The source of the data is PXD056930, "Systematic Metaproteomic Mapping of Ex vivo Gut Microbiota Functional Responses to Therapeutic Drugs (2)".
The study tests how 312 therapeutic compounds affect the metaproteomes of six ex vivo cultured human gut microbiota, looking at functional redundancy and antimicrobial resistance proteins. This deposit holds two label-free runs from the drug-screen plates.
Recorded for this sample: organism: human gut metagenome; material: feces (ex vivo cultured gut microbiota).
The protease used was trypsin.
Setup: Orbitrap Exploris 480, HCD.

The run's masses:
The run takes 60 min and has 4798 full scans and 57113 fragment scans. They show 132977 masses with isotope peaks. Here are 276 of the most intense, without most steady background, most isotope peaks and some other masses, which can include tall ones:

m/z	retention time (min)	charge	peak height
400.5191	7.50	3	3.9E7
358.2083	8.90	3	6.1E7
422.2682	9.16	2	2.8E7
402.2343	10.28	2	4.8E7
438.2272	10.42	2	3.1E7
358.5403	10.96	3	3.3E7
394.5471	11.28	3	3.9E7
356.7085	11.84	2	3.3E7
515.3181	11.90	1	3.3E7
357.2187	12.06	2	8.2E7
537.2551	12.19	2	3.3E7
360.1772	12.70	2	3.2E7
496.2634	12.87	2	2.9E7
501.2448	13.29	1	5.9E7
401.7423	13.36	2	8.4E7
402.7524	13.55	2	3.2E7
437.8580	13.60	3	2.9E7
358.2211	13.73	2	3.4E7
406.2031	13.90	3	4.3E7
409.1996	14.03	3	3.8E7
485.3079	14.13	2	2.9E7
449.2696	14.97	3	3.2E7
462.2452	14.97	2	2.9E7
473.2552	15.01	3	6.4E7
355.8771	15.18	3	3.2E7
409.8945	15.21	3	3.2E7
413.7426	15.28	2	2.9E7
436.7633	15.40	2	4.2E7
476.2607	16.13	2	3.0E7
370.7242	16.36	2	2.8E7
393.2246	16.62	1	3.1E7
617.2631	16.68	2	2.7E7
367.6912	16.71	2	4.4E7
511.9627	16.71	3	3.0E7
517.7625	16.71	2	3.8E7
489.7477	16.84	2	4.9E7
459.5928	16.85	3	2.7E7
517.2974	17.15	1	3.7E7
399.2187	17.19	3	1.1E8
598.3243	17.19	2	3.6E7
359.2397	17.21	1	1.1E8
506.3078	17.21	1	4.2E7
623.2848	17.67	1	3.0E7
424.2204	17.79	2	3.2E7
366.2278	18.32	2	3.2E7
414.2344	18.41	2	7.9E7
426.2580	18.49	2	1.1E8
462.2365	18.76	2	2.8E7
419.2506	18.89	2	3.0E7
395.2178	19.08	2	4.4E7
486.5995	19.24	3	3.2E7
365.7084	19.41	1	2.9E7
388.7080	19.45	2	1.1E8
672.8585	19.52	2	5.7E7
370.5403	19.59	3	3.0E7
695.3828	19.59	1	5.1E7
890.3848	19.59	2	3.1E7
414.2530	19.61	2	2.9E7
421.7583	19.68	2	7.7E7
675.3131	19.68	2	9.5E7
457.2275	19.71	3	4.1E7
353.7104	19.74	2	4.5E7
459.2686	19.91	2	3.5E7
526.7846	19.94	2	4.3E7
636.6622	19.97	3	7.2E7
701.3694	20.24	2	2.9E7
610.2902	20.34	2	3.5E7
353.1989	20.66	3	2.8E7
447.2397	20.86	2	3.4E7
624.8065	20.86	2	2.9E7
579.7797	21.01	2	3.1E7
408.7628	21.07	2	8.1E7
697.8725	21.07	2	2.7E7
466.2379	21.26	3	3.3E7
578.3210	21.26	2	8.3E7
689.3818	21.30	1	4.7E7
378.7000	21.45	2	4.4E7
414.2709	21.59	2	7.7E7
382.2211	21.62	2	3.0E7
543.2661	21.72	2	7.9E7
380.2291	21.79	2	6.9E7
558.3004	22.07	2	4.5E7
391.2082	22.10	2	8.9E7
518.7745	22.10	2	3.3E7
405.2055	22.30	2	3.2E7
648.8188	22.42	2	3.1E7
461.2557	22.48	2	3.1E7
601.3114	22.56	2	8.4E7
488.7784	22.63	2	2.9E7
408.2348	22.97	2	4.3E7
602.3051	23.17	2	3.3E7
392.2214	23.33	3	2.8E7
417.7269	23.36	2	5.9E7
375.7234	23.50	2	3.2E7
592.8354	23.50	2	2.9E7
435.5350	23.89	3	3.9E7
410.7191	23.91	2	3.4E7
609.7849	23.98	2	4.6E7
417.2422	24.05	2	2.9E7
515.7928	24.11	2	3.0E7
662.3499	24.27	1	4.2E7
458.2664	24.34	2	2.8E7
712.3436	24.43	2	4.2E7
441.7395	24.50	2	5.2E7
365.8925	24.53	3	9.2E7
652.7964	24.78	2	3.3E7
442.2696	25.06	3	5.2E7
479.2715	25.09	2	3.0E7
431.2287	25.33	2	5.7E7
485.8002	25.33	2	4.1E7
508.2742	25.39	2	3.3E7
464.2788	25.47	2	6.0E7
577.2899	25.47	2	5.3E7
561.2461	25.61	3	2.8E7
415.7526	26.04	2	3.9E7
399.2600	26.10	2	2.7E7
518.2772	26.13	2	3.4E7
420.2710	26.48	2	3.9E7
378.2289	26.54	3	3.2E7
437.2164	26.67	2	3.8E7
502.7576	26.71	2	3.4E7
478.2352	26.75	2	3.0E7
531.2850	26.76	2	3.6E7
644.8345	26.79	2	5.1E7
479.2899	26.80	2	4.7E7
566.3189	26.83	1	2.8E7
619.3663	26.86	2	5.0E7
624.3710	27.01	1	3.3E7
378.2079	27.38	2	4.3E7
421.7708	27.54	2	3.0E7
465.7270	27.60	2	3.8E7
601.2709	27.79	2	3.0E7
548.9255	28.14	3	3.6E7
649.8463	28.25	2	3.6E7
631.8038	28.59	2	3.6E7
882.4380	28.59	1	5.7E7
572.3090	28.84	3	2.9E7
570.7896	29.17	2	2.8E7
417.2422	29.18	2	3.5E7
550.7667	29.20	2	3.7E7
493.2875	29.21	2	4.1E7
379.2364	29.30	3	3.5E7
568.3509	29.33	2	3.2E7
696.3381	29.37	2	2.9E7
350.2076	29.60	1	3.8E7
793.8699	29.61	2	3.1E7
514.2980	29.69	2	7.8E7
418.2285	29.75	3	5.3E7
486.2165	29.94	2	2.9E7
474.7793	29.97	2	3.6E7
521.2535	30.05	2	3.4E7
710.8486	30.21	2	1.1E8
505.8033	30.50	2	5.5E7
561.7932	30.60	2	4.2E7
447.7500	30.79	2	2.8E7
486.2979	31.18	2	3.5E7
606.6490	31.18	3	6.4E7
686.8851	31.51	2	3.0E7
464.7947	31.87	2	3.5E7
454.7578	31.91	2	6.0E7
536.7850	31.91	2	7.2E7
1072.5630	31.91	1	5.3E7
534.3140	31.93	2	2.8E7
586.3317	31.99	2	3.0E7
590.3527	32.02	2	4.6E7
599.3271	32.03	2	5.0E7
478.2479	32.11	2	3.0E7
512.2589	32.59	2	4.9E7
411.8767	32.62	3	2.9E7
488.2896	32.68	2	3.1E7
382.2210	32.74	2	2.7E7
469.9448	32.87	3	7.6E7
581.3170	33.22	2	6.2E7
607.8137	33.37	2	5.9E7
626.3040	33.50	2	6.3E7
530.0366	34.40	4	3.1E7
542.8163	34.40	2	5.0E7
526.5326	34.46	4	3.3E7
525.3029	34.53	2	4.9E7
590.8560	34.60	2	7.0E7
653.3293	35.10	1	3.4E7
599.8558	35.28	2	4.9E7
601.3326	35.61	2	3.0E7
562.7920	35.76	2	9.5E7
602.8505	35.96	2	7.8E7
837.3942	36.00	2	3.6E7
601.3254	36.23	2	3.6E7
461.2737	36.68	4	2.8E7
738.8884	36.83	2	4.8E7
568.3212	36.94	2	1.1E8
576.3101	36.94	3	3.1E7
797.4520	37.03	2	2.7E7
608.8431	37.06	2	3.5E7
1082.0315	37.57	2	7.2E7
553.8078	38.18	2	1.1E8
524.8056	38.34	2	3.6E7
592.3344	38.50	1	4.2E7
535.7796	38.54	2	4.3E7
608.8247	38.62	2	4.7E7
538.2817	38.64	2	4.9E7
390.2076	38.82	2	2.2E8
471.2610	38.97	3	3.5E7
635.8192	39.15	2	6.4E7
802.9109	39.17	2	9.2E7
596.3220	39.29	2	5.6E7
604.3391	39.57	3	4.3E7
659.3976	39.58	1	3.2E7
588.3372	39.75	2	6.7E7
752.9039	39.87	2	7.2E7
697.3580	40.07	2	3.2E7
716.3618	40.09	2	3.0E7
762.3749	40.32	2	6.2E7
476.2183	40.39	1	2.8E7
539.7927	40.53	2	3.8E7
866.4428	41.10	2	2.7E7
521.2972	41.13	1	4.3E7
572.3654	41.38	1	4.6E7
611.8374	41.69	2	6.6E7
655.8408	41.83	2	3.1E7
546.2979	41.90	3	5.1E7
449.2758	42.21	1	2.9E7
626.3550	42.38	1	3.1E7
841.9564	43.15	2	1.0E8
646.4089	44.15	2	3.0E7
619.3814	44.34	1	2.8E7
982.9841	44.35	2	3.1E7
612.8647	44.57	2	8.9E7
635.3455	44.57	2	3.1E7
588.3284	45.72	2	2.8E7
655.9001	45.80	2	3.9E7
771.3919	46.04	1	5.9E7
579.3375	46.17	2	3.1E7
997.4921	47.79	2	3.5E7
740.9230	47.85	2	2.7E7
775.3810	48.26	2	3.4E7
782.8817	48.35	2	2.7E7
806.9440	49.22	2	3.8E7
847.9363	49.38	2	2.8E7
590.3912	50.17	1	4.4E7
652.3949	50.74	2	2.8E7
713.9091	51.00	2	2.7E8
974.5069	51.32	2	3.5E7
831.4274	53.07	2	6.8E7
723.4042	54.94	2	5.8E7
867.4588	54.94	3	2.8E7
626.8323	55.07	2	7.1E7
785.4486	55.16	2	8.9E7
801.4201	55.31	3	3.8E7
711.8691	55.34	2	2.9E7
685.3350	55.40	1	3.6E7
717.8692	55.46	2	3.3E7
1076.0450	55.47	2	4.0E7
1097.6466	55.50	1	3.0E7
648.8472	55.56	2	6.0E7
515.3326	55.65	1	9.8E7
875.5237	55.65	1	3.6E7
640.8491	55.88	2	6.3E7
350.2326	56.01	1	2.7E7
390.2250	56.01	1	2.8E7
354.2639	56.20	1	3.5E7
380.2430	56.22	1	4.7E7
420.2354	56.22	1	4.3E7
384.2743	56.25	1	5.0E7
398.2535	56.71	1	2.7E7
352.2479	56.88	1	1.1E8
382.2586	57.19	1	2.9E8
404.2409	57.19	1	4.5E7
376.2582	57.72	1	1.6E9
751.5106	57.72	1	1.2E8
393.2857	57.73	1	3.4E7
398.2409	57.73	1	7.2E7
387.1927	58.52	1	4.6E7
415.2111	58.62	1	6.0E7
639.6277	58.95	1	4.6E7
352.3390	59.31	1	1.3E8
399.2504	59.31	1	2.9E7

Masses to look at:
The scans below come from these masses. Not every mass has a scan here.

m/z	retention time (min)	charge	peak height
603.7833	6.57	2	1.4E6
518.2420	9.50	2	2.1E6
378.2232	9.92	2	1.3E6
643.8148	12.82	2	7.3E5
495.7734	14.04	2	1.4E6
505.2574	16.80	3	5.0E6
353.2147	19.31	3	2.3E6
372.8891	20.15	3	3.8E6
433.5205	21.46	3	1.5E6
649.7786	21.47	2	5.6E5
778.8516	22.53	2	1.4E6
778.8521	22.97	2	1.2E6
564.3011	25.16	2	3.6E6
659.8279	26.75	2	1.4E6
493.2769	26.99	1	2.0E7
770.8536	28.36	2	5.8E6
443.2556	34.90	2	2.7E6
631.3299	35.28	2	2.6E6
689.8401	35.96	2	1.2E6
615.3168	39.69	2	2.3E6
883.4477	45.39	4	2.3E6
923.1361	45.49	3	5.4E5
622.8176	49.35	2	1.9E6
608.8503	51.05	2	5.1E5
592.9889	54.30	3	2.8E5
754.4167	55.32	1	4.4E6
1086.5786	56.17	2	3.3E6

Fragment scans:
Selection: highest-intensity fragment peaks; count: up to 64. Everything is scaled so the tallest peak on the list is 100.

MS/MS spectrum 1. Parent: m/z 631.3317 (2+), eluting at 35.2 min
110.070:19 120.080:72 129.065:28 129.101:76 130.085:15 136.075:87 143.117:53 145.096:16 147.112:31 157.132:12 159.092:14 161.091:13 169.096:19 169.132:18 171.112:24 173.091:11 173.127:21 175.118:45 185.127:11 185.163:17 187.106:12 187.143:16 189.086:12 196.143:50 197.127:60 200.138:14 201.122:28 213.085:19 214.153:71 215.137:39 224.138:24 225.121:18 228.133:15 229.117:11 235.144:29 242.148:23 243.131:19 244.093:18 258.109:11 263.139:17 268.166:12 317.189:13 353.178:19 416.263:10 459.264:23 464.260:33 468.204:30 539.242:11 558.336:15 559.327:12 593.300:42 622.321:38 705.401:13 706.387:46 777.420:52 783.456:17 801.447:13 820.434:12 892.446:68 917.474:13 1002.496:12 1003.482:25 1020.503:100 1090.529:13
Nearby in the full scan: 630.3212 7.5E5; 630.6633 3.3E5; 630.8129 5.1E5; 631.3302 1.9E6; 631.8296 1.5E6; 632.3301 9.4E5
Proposed peptides:
#1 QIQDALEFAAR 99%
Ions assigned:
y1 +R	175.12
y3 +AA	317.19
y4 +F	464.26
y5 +E	593.30
y6 +L	706.39
y7 +A	777.42
y8 +D	892.45
y9 +Q	1020.50
b2 +QI	242.15
y9-H2O	1002.50
y9-NH3	1003.48
b2-H2O	224.14
b2-NH3	225.12
b3-NH3	353.18
b4-NH3	468.20
b5-NH3	539.24
a2	214.15
p-H2O++	622.32
internal-AL-CO	157.13
internal-AL	185.13
internal-LE-CO	215.14
internal-LE	243.13
internal-QD	244.09
imm(F)	120.08

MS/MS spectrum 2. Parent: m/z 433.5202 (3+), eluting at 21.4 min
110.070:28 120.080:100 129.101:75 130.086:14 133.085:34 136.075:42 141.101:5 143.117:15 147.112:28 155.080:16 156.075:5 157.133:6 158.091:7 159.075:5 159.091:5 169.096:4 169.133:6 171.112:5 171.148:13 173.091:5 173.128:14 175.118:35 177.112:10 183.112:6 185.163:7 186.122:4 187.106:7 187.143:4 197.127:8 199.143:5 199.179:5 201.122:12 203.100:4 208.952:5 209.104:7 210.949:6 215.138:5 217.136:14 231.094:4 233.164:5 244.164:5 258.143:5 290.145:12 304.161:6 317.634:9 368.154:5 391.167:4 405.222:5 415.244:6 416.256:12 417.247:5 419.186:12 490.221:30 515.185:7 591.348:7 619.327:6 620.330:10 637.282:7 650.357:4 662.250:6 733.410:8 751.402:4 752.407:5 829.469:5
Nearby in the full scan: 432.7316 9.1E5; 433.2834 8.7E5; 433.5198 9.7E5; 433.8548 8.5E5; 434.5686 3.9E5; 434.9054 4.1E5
Proposed peptides:
#1 TEHM[Oxidation]FFAEDR 99%
Ions assigned:
y1 +R	175.12
y2 +D	290.15
y3 +E	419.19
y4 +A	490.22
y5 +F	637.28
b2 +TE	231.09
b3 +H	368.15
b4 +M[Oxidation]	515.19
b5 +F	662.25
y1-NH3	158.09
a2	203.10
imm(H)	110.07
imm(F)	120.08

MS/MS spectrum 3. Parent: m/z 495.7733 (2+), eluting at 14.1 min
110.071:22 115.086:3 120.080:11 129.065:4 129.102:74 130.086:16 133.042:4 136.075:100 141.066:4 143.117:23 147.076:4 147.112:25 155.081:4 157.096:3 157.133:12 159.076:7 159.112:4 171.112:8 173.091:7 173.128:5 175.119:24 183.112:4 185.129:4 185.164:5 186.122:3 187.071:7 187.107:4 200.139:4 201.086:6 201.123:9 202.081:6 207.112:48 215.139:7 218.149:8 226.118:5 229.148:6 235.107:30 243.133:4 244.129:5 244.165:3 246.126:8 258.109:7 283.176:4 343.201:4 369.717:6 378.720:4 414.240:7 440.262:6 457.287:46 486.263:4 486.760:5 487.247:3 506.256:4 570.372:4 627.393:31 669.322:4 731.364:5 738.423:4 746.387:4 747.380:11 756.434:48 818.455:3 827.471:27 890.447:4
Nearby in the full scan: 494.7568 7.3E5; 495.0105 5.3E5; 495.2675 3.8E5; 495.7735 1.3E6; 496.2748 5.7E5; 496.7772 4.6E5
Proposed peptides:
#1 YAEGLPGKR 99%
Ions assigned:
y1 +R	175.12
y4 +PGK	457.29
y4++	229.15
y5 +L	570.37
y6 +G	627.39
y7 +E	756.43
y7++	378.72
y8 +A	827.47
y8++	414.24
b2 +YA	235.11
y4-NH3	440.26
y7-H2O	738.42
y7-H2O++	369.72
a2	207.11
internal-GL-CO	143.12
internal-PG	155.08
internal-EG-CO	159.08
internal-GL	171.11
internal-AE-CO	173.09
internal-GK	186.12
internal-EG	187.07
internal-AE	201.09
internal-AEG	258.11
internal-PGK	283.18
imm(Y)	136.08

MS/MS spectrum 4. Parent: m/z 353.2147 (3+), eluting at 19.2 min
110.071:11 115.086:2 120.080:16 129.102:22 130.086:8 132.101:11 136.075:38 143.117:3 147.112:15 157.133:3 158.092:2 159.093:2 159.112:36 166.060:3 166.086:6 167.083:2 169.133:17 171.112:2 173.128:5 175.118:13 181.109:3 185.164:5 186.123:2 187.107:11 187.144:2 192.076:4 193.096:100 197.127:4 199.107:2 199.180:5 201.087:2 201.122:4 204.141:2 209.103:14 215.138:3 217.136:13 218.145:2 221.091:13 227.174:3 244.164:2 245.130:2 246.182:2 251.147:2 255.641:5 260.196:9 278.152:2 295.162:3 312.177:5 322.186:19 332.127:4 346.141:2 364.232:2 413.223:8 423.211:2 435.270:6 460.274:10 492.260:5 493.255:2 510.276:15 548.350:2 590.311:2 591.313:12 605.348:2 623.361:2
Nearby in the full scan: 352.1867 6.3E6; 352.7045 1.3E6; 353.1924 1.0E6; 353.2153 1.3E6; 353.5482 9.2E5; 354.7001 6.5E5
Proposed peptides:
#1 AHLILPTHR 99%
Ions assigned:
y1 +R	175.12
y2 +H	312.18
y3 +T	413.22
y4 +P	510.28
y4++	255.64
y5 +L	623.36
b2 +AH	209.10
b3 +L	322.19
b4 +I	435.27
b5 +L	548.35
y1-NH3	158.09
y4-NH3	493.26
y5-H2O	605.35
a2	181.11
internal-HLI	364.23
imm(H)	110.07

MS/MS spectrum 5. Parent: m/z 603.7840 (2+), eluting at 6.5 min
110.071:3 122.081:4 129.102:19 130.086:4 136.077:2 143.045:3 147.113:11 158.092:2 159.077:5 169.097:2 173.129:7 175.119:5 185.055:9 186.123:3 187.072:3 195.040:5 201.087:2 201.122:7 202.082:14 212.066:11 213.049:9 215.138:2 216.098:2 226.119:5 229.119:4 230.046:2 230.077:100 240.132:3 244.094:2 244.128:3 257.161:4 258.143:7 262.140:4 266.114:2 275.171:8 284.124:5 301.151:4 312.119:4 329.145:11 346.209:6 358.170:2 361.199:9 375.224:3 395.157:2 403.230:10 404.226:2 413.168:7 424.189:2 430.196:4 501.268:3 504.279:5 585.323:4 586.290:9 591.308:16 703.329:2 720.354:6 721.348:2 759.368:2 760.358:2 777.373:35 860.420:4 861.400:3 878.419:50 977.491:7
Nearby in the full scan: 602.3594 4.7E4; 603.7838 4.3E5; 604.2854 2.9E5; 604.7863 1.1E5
Proposed peptides:
#1 DNVTGESTGAQK 99%
Ions assigned:
y1 +K	147.11
y2 +Q	275.17
y3 +A	346.21
y4 +G	403.23
y5 +T	504.28
y6 +S	591.31
y7 +E	720.35
y8 +G	777.37
y9 +T	878.42
y10 +V	977.49
b2 +DN	230.08
b3 +V	329.15
b4 +T	430.20
y1-H2O	129.10
y1-NH3	130.09
y2-H2O	257.16
y2-NH3	258.14
y7-NH3	703.33
y8-H2O	759.37
y9-H2O	860.42
y9-NH3	861.40
b2-H2O	212.07
b2-NH3	213.05
b3-NH3	312.12
b4-NH3	413.17
a2	202.08
a3	301.15
internal-TG	159.08
internal-VT-CO	173.13
internal-GE	187.07
internal-VT	201.12
internal-TGAQ	358.17

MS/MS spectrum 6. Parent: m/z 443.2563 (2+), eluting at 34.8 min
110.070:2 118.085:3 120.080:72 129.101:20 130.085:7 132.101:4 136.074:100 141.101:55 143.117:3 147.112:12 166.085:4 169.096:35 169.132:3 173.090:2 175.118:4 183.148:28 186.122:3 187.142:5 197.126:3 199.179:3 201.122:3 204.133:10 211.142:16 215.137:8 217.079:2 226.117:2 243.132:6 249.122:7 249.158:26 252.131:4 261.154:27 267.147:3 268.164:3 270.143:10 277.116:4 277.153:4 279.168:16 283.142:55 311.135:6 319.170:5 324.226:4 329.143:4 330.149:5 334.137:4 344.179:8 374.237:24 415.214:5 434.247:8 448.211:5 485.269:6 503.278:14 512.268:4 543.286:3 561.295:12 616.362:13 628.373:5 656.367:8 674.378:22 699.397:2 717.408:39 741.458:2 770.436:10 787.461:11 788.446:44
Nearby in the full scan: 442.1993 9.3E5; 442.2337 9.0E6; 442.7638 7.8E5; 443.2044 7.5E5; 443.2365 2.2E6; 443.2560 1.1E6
Proposed peptides:
#1 PATLELGGK 99%
Ions assigned:
y1 +K	147.11
y2 +G	204.13
y3 +G	261.15
y4 +L	374.24
y5 +E	503.28
y6 +L	616.36
y7 +T	717.41
y8 +A	788.45
b2 +PA	169.10
b3 +T	270.14
b5 +LE	512.27
y1-H2O	129.10
y1-NH3	130.09
y2-H2O	186.12
y5-H2O	485.27
y7-H2O	699.40
y8-H2O	770.44
b3-H2O	252.13
a2	141.10
p-H2O++	434.25
internal-TLE	344.18
internal-ATLE	415.21

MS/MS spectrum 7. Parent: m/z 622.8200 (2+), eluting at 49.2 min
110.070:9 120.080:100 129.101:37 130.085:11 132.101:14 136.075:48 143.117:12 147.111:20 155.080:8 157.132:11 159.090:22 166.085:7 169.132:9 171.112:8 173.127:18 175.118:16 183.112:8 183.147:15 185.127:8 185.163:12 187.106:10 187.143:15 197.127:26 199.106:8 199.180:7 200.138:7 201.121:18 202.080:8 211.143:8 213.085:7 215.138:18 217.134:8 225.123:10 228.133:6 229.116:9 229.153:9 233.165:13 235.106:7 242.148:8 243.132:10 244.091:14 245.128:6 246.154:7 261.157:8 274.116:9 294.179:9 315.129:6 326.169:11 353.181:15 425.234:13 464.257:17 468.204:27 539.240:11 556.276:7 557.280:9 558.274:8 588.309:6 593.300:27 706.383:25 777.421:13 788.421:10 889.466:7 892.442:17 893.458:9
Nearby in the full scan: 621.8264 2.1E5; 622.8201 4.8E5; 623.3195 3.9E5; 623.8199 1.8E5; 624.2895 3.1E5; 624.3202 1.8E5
Compared with scan 1, this peptide measures about 17.02 Da lighter. Recurring here: scan 1's y1, y4, y5, y6, y7 and y8. Shifted by that mass: that scan's b2 to 225.12.
Proposed peptides:
#1 [Gln->pyro-Glu]-QIQDALEFAAR 99%
Ions assigned:
y1 +R	175.12
y2 +A	246.15
y4 +FA	464.26
y5 +E	593.30
y6 +L	706.38
y7 +A	777.42
y8 +D	892.44
b2 +[Gln->pyro-Glu]-QI	225.12
b3 +Q	353.18
b4 +D	468.20
b5 +A	539.24
a2	197.13
internal-QDA	315.13
imm(F)	120.08

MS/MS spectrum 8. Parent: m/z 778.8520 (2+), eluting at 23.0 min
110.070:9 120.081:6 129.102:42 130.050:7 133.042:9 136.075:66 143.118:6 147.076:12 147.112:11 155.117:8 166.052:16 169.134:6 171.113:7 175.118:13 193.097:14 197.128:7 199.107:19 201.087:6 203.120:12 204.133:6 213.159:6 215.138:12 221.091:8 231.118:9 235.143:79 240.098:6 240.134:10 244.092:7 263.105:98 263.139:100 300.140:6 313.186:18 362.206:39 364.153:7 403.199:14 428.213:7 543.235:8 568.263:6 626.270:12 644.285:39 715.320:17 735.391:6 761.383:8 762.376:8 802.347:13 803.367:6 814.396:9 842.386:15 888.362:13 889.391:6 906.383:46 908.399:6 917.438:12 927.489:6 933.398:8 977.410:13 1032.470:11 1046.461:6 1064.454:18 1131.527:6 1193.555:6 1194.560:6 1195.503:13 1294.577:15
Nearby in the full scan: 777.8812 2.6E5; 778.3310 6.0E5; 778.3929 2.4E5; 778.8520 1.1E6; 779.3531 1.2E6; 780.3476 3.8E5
Proposed peptides:
#1 YVVMSAPSKDDTPM[Oxidation] 98%
Ions assigned:
y1 +M[Oxidation]	166.05
y2 +P	263.11
y3 +T	364.15
y8	906.38
y9 +A	977.41
y10 +S	1064.45
y11 +M	1195.50
b2 +YV	263.14
b3 +V	362.21
b11	1193.56
b12 +T	1294.58
y2-CH4SO	199.11
y8-CH4SO	842.39
y8-H2O	888.36
y10-H2O	1046.46
a2	235.14
internal-VM-CO	203.12
internal-VM	231.12
internal-PSK	313.19
internal-PSKD	428.21
internal-PSKDD	543.24
internal-PSKDDT	644.29
imm(Y)	136.08
b11 13C	1194.56

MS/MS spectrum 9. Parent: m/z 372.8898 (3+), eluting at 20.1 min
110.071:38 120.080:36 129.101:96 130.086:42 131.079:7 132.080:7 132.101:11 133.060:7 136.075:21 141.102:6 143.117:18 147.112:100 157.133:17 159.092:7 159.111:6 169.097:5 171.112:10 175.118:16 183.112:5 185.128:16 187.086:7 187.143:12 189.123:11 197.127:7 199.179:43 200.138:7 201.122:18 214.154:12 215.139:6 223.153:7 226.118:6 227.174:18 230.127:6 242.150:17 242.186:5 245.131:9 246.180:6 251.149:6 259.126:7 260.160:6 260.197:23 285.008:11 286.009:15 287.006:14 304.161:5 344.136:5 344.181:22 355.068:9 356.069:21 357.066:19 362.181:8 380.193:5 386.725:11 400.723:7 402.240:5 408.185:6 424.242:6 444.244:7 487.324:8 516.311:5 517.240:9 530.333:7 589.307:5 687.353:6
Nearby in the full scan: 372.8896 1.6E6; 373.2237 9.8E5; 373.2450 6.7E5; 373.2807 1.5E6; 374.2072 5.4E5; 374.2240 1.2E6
Proposed peptides:
#1 HIEHLGIAVK 99%
Ions assigned:
y1 +K	147.11
y2 +V	246.18
y3++ +A	159.11
y5 +GI	487.32
b2 +HI	251.15
b3 +E	380.19
b4++ +H	259.13
b6 +LG	687.35
b6++	344.18
b7++ +I	400.72
y1-H2O	129.10
y1-NH3	130.09
b3-H2O	362.18
a2	223.15
internal-GIA	242.15
imm(H)	110.07

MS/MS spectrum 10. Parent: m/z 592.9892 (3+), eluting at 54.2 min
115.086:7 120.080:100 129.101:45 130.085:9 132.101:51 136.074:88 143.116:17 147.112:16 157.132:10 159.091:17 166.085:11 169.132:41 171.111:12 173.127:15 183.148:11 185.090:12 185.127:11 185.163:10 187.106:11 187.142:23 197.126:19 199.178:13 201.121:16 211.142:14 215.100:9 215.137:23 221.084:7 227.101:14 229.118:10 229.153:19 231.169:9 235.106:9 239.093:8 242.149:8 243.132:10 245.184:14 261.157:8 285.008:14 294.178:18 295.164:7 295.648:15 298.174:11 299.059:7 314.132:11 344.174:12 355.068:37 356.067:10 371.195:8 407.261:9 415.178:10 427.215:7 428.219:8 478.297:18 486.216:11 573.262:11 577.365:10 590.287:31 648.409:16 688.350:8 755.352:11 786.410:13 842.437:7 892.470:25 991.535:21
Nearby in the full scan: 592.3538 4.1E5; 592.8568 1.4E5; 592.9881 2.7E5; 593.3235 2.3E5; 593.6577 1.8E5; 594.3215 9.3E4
Proposed peptides:
#1 AKDFQPVVDEAVALFK 99%
Ions assigned:
y1 +K	147.11
y2 +F	294.18
y3 +L	407.26
y4 +A	478.30
y5 +V	577.37
y8 +DEA	892.47
y9 +V	991.54
b5	590.29
b5++	295.65
b6++ +P	344.17
b7 +V	786.41
y1-H2O	129.10
y1-NH3	130.09
b5-NH3	573.26
internal-AVA	242.15
internal-VDEA	415.18
imm(F)	120.08

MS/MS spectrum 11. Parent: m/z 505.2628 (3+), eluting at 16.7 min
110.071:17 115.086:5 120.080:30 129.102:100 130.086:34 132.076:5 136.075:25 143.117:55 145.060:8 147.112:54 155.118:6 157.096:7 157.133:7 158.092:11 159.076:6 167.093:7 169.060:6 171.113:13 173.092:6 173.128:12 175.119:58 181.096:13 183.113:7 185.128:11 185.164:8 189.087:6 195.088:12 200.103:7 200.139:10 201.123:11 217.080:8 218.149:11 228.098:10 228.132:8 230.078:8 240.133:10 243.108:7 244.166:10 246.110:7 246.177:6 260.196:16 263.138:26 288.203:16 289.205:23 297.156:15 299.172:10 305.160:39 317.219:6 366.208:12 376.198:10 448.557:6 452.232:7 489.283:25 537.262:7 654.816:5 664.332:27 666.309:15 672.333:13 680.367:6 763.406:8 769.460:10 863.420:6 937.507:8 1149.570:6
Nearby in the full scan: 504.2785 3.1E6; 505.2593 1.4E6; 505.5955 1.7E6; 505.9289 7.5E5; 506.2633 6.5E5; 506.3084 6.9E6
Proposed peptides:
#1 AVGHGTKDEEMVLK 85%
#2 other 15%
Ions assigned:
y1 +K	147.11
y2 +L	260.20
y7	863.42
y10 +GTK	1149.57
y12++ +GH	672.33
y12+++	448.56
b2 +AV	171.11
b3 +G	228.13
y1-H2O	129.10
y1-NH3	130.09
a2	143.12
a3	200.14
imm(H)	110.07

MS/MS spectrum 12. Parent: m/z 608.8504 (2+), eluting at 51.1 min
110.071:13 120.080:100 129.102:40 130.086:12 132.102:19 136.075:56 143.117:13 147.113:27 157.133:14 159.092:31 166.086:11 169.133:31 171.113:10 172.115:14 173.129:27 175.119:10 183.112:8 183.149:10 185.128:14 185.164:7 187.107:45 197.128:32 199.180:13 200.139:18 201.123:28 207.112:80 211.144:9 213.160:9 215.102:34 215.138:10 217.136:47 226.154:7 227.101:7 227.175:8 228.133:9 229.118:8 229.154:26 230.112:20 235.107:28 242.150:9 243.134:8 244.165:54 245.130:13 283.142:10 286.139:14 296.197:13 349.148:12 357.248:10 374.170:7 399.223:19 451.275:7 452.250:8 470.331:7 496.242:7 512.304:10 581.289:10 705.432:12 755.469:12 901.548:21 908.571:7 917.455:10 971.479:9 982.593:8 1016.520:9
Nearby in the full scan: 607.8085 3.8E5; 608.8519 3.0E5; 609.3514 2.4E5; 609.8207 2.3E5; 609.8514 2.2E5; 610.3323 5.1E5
Proposed peptides:
#1 SFNLGDIIIPK 99%
Ions assigned:
y1 +K	147.11
y2 +P	244.17
y3 +I	357.25
y4 +I	470.33
y7 +GDI	755.47
y9 +NL	982.59
b2 +SF	235.11
b3 +N	349.15
y1-H2O	129.10
y1-NH3	130.09
y2-H2O	226.15
a2	207.11
internal-LGD	286.14
internal-LGDI	399.22
imm(F)	120.08

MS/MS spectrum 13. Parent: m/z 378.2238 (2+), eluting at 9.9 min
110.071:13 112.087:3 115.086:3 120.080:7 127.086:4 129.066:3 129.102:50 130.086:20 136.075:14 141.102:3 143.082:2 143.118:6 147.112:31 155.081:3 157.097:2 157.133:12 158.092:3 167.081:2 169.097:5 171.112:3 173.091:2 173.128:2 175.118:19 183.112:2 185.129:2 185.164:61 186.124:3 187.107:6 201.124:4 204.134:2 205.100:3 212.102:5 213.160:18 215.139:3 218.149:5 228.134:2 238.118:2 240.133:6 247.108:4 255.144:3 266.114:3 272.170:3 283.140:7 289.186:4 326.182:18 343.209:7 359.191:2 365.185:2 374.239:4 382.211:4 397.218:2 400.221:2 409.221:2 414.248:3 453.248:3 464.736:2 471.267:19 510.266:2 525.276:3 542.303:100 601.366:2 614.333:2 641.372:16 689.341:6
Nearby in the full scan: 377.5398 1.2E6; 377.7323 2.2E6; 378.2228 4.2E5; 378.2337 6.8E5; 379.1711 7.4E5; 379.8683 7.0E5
Proposed peptides:
#1 PAAGGVVGK 25%
#2 QPGVQVK 5%
#3 other 70%
Another sequence also explains some of the peaks.
Ions assigned (top candidate):
y1 +K	147.11
y2 +G	204.13
b2 +PA	169.10
b3 +A	240.13
b6 +GGV	453.25
y1-H2O	129.10
y1-NH3	130.09
y2-H2O	186.12
y2-NH3	187.11
a2	141.10

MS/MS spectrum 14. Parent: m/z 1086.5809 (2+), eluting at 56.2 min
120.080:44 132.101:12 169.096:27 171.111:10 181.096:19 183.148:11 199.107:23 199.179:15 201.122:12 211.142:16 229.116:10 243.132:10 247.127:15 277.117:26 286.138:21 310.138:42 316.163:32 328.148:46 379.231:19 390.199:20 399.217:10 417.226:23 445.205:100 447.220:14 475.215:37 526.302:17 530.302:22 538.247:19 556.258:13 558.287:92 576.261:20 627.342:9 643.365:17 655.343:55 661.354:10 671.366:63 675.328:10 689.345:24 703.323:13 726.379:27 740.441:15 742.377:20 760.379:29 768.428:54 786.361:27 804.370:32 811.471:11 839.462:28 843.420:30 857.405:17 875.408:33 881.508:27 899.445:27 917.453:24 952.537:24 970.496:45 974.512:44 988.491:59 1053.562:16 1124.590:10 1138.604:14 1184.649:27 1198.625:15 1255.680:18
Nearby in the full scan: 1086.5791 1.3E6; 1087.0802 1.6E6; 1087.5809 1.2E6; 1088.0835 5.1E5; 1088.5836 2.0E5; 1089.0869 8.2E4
Proposed peptides:
#1 DLPTEFTLAPLPAFELIGDL 99%
Ions assigned:
y1 +L	132.10
y2 +D	247.13
y4 +IG	417.23
y9	974.51
y11 +PL	1184.65
y12 +A	1255.68
b2 +DL	229.12
b5 +PTE	556.26
b6 +F	703.32
b7 +T	804.37
b8 +L	917.45
b9 +A	988.49
b11 +PL	1198.63
y3-H2O	286.14
y4-H2O	399.22
b5-H2O	538.25
b7-H2O	786.36
b8-H2O	899.45
a2	201.12
a6	675.33
internal-PTE-H2O	310.14
internal-PAF	316.16
internal-PTE	328.15
internal-APLP	379.23
internal-FEL	390.20
internal-PAFE	445.21
internal-PTEF	475.22
internal-PLPAF	526.30
internal-PAFEL	558.29
internal-PTEFT	576.26
internal-PLPAFE	655.34
internal-PAFELI	671.37
internal-PTEFTL	689.35
imm(F)	120.08

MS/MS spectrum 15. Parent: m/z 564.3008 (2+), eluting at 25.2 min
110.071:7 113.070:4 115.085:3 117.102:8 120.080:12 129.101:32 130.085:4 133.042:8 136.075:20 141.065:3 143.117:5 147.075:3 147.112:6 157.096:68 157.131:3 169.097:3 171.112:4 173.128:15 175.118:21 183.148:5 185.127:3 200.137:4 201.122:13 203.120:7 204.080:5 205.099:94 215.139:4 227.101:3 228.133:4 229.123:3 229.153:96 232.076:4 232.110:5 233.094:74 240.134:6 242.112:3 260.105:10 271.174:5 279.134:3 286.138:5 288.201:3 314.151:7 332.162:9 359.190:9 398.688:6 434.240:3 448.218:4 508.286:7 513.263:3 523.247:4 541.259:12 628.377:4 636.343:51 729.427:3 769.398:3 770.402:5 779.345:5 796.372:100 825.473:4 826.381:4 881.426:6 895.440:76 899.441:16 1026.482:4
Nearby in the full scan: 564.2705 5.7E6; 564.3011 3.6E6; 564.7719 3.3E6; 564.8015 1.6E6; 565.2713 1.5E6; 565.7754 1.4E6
Proposed peptides:
#1 TKEPGSLGEPL 45%
#2 other 55%
Ions assigned:
y2 +PL	229.15
y8	769.40
b3 +TKE	359.19
b5 +PG	513.26
b8 +SLG	770.40
b9 +E	899.44
b9-H2O	881.43

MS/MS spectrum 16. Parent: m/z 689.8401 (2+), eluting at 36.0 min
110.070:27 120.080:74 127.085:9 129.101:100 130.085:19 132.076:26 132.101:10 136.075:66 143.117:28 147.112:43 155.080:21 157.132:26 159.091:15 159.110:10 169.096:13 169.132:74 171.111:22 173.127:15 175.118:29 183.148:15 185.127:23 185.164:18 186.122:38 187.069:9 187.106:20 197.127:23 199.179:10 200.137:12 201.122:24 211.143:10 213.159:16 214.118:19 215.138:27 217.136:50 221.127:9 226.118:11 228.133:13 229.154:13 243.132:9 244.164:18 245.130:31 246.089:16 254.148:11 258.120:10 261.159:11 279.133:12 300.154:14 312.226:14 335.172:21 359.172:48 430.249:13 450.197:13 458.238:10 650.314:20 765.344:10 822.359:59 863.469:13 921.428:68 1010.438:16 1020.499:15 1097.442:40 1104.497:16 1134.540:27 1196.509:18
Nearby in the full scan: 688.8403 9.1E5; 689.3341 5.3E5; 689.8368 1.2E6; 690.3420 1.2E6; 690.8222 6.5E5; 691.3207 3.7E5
Proposed peptides:
#1 LMNVVGDSIDGMK 99%
Ions assigned:
y1 +K	147.11
y3 +GM	335.17
y4 +D	450.20
y6 +SI	650.31
y7 +D	765.34
y8 +G	822.36
y9 +V	921.43
y10 +V	1020.50
y11 +N	1134.54
b2 +LM	245.13
b3 +N	359.17
b4 +V	458.24
y1-H2O	129.10
y1-NH3	130.09
a2	217.14
a4	430.25

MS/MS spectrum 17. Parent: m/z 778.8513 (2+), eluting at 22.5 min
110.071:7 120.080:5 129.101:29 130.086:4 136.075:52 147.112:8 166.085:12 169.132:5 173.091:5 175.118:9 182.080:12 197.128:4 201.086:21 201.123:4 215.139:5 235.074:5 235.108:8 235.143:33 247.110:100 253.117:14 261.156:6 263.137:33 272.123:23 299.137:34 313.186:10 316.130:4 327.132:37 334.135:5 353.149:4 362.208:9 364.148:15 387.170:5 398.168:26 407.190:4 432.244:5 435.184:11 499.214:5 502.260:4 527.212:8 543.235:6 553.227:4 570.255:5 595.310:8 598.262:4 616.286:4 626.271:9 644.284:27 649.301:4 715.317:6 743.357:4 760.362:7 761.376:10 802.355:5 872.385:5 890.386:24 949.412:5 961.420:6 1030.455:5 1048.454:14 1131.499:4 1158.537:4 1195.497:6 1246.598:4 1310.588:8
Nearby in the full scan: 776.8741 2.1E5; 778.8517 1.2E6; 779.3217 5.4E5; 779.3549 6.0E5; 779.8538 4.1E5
Same precursor as scan 8 and at about the same time. A modification may sit on another residue here, which would move the fragments between the two sites. Shared peaks include scan 8's b2, b3 and y11.
Proposed peptides:
#1 YVVM[Oxidation]SAPSKDDTPM 90%
Ions assigned:
y2 +PM	247.11
y8	890.39
y9 +A	961.42
y10 +S	1048.45
y11 +M[Oxidation]	1195.50
b2 +YV	263.14
b3 +V	362.21
b12	1310.59
y8-H2O	872.39
y10-H2O	1030.46
y11-CH4SO	1131.50
b6-H2O	649.30
a2	235.14
internal-PSK	313.19
internal-PSKDD	543.24
internal-PSKDDT	644.28
imm(Y)	136.08

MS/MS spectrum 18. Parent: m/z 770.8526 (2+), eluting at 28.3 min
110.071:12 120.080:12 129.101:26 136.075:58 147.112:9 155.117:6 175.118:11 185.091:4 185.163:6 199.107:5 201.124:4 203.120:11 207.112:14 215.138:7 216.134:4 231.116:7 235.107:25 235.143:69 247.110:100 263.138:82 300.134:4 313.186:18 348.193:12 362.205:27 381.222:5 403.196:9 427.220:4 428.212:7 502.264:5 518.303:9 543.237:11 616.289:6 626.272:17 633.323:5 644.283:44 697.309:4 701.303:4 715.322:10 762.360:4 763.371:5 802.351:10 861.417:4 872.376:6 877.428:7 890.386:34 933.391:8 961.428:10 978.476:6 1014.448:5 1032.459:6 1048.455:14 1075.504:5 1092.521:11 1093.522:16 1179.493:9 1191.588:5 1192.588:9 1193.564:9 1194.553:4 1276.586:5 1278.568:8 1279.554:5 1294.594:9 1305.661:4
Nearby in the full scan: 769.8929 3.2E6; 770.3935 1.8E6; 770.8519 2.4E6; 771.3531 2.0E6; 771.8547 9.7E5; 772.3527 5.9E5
Against scan 17, this peptide measures about 16.00 Da lighter. Shared peaks include that scan's b2, b3, y2, y8, y9 and y10. Moved by the same mass: that scan's b12 to 1294.59, y11 to 1179.49.
Proposed peptides:
#1 YVVMSAPSKDDTPM 99%
Ions assigned:
y2 +PM	247.11
y8	890.39
y9 +A	961.43
y10 +S	1048.46
y11 +M	1179.49
y12 +V	1278.57
b2 +YV	263.14
b3 +V	362.21
b12	1294.59
y8-H2O	872.38
b12-H2O	1276.59
a2	235.14
internal-PS	185.09
internal-TP	199.11
internal-VM-CO	203.12
internal-SK	216.13
internal-VM	231.12
internal-PSK	313.19
internal-PSKD	428.21
internal-PSKDD	543.24
internal-PSKDDT	644.28
imm(Y)	136.08

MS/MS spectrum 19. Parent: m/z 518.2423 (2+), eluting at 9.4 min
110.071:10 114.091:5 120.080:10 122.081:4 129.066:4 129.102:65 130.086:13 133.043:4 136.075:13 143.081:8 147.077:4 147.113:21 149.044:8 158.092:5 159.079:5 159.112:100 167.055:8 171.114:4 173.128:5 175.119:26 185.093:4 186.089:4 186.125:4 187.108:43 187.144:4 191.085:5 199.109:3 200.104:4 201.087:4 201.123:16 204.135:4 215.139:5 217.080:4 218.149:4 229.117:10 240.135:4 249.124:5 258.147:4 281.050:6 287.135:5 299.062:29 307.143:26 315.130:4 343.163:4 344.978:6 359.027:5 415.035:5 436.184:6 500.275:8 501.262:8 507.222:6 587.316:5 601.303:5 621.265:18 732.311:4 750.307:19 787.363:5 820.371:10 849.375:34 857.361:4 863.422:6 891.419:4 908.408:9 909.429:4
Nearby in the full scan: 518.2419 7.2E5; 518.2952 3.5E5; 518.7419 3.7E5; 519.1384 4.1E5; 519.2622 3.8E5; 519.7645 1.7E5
Proposed peptides:
#1 SVVENAEC[Carbamidomethyl]K 99%
Ions assigned:
y1 +K	147.11
y2 +C[Carbamidomethyl]	307.14
y3 +E	436.18
y4 +A	507.22
y5 +N	621.27
y6 +E	750.31
y7 +V	849.38
b2 +SV	187.11
y1-H2O	129.10
y1-NH3	130.09
a2	159.11
internal-NA-CO	158.09
internal-NA	186.09
internal-AE	201.09
internal-VE-CO	201.12
internal-VE	229.12
internal-ENA	315.13
internal-VEN	343.16
imm(C(cam))	133.04

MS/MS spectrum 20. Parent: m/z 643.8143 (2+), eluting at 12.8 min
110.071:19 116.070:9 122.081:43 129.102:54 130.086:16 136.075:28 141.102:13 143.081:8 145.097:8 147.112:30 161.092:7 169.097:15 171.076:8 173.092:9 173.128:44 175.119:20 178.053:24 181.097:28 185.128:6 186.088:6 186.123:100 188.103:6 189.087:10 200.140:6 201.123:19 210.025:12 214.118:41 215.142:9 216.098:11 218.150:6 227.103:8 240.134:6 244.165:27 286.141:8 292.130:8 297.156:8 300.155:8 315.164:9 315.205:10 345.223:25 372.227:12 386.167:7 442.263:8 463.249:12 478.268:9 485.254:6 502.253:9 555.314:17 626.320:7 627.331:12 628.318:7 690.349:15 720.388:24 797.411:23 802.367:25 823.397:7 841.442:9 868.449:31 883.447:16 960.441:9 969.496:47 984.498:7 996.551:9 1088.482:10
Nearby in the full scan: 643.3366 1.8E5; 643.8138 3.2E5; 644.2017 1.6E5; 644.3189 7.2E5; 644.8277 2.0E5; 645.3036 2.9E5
Proposed peptides:
#1 STNTYGTVSGTAK 99%
Ions assigned:
y1 +K	147.11
y2 +A	218.15
y5 +SGT	463.25
y8 +GTV	720.39
y9 +Y	883.45
y10 +T	984.50
b2 +ST	189.09
y1-H2O	129.10
y1-NH3	130.09
y2-H2O	200.14
y2-NH3	201.12
b2-H2O	171.08
b4-H2O	386.17
a2	161.09
imm(Y)	136.08

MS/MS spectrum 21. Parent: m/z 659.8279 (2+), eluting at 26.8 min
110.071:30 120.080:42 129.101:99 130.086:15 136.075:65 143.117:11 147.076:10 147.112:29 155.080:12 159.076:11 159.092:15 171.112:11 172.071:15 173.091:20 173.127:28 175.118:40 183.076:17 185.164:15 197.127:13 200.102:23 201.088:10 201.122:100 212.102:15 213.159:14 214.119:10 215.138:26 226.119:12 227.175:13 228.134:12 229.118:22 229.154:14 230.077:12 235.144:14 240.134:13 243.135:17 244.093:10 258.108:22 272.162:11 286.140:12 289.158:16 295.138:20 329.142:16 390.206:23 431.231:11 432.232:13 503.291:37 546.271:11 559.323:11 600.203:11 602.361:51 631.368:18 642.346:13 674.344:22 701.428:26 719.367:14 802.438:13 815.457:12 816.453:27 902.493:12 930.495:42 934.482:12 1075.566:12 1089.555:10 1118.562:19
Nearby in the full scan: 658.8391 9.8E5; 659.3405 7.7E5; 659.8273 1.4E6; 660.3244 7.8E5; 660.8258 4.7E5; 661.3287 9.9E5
Proposed peptides:
#1 EAGMNDVVLTGGR 99%
Ions assigned:
y1 +R	175.12
y3 +GG	289.16
y4 +T	390.21
y5 +L	503.29
y6 +V	602.36
y7 +V	701.43
y8 +D	816.45
y9 +N	930.50
y11 +GM	1118.56
b2 +EA	201.09
b3 +G	258.11
b2-H2O	183.08
b6-H2O	600.20
a2	173.09
internal-NDV	329.14

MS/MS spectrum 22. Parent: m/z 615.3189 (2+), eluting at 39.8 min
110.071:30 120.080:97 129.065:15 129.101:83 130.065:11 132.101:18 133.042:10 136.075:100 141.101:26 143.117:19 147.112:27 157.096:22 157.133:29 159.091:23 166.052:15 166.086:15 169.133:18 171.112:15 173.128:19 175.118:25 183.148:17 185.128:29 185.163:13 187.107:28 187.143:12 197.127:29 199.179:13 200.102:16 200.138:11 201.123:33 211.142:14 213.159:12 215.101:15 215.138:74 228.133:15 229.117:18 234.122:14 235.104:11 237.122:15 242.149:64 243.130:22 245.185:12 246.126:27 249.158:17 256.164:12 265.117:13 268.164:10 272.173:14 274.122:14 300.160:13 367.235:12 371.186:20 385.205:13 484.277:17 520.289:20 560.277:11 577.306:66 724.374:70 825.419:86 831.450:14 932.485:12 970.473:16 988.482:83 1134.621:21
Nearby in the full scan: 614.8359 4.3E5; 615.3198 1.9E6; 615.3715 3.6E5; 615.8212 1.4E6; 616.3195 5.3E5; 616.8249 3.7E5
Proposed peptides:
#1 GAIYTFGPTFR 99%
Ions assigned:
y1 +R	175.12
y4 +PTF	520.29
y5 +G	577.31
y6 +F	724.37
y7 +T	825.42
y8 +Y	988.48
b2 +GA	129.07
b3 +I	242.15
y5-NH3	560.28
y8-H2O	970.47
imm(F)	120.08
imm(Y)	136.08

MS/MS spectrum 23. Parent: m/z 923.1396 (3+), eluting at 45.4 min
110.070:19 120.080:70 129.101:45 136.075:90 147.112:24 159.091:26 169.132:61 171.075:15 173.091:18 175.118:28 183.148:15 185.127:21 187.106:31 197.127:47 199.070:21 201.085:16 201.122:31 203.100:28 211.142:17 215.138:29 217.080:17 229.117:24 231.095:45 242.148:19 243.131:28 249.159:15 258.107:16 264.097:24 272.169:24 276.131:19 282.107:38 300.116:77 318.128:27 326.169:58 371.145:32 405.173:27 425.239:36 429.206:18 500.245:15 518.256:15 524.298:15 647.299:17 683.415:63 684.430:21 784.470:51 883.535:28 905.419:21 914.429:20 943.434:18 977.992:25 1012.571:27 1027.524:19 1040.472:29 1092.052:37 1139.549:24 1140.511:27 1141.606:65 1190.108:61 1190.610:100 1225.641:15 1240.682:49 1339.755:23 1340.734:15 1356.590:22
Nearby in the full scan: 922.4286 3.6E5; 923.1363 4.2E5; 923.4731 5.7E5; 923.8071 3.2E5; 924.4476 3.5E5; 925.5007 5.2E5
Proposed peptides:
#1 ESTAPVEVVEEEEVVEEVTPVSKPR 99%
Ions assigned:
y1 +R	175.12
y2 +P	272.17
y6	683.42
y7 +T	784.47
y8 +V	883.54
y9 +E	1012.57
y10 +E	1141.61
y11 +V	1240.68
y12 +V	1339.76
y17++	977.99
y18++ +V	1027.52
y19++ +E	1092.05
y21++ +PV	1190.11
y22++ +A	1225.64
b2 +ES	217.08
b3 +T	318.13
b2-H2O	199.07
b3-H2O	300.12
internal-PVE	326.17
internal-PVEV	425.24
y21++ 13C	1190.61

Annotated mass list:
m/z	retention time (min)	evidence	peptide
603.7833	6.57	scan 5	DNVTGESTGAQK
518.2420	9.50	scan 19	SVVENAEC[Carbamidomethyl]K
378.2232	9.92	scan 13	PAAGGVVGK (only a guess)
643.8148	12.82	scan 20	STNTYGTVSGTAK
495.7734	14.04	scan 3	YAEGLPGKR
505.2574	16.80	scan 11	AVGHGTKDEEMVLK
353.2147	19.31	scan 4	AHLILPTHR
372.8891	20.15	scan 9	HIEHLGIAVK
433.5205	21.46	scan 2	TEHM[Oxidation]FFAEDR
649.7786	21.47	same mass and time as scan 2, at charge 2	TEHM[Oxidation]FFAEDR
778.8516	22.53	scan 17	YVVM[Oxidation]SAPSKDDTPM
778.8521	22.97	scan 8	YVVMSAPSKDDTPM[Oxidation]
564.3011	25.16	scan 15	TKEPGSLGEPL (only a guess)
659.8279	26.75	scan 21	EAGMNDVVLTGGR
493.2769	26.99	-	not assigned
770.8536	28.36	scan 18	YVVMSAPSKDDTPM
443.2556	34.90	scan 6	PATLELGGK
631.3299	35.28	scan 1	QIQDALEFAAR
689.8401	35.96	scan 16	LMNVVGDSIDGMK
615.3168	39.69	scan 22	GAIYTFGPTFR
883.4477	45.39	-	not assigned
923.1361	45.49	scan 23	ESTAPVEVVEEEEVVEEVTPVSKPR
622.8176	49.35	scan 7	[Gln->pyro-Glu]-QIQDALEFAAR
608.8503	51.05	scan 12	SFNLGDIIIPK
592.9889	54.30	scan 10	AKDFQPVVDEAVALFK
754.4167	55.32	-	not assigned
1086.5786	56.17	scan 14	DLPTEFTLAPLPAFELIGDL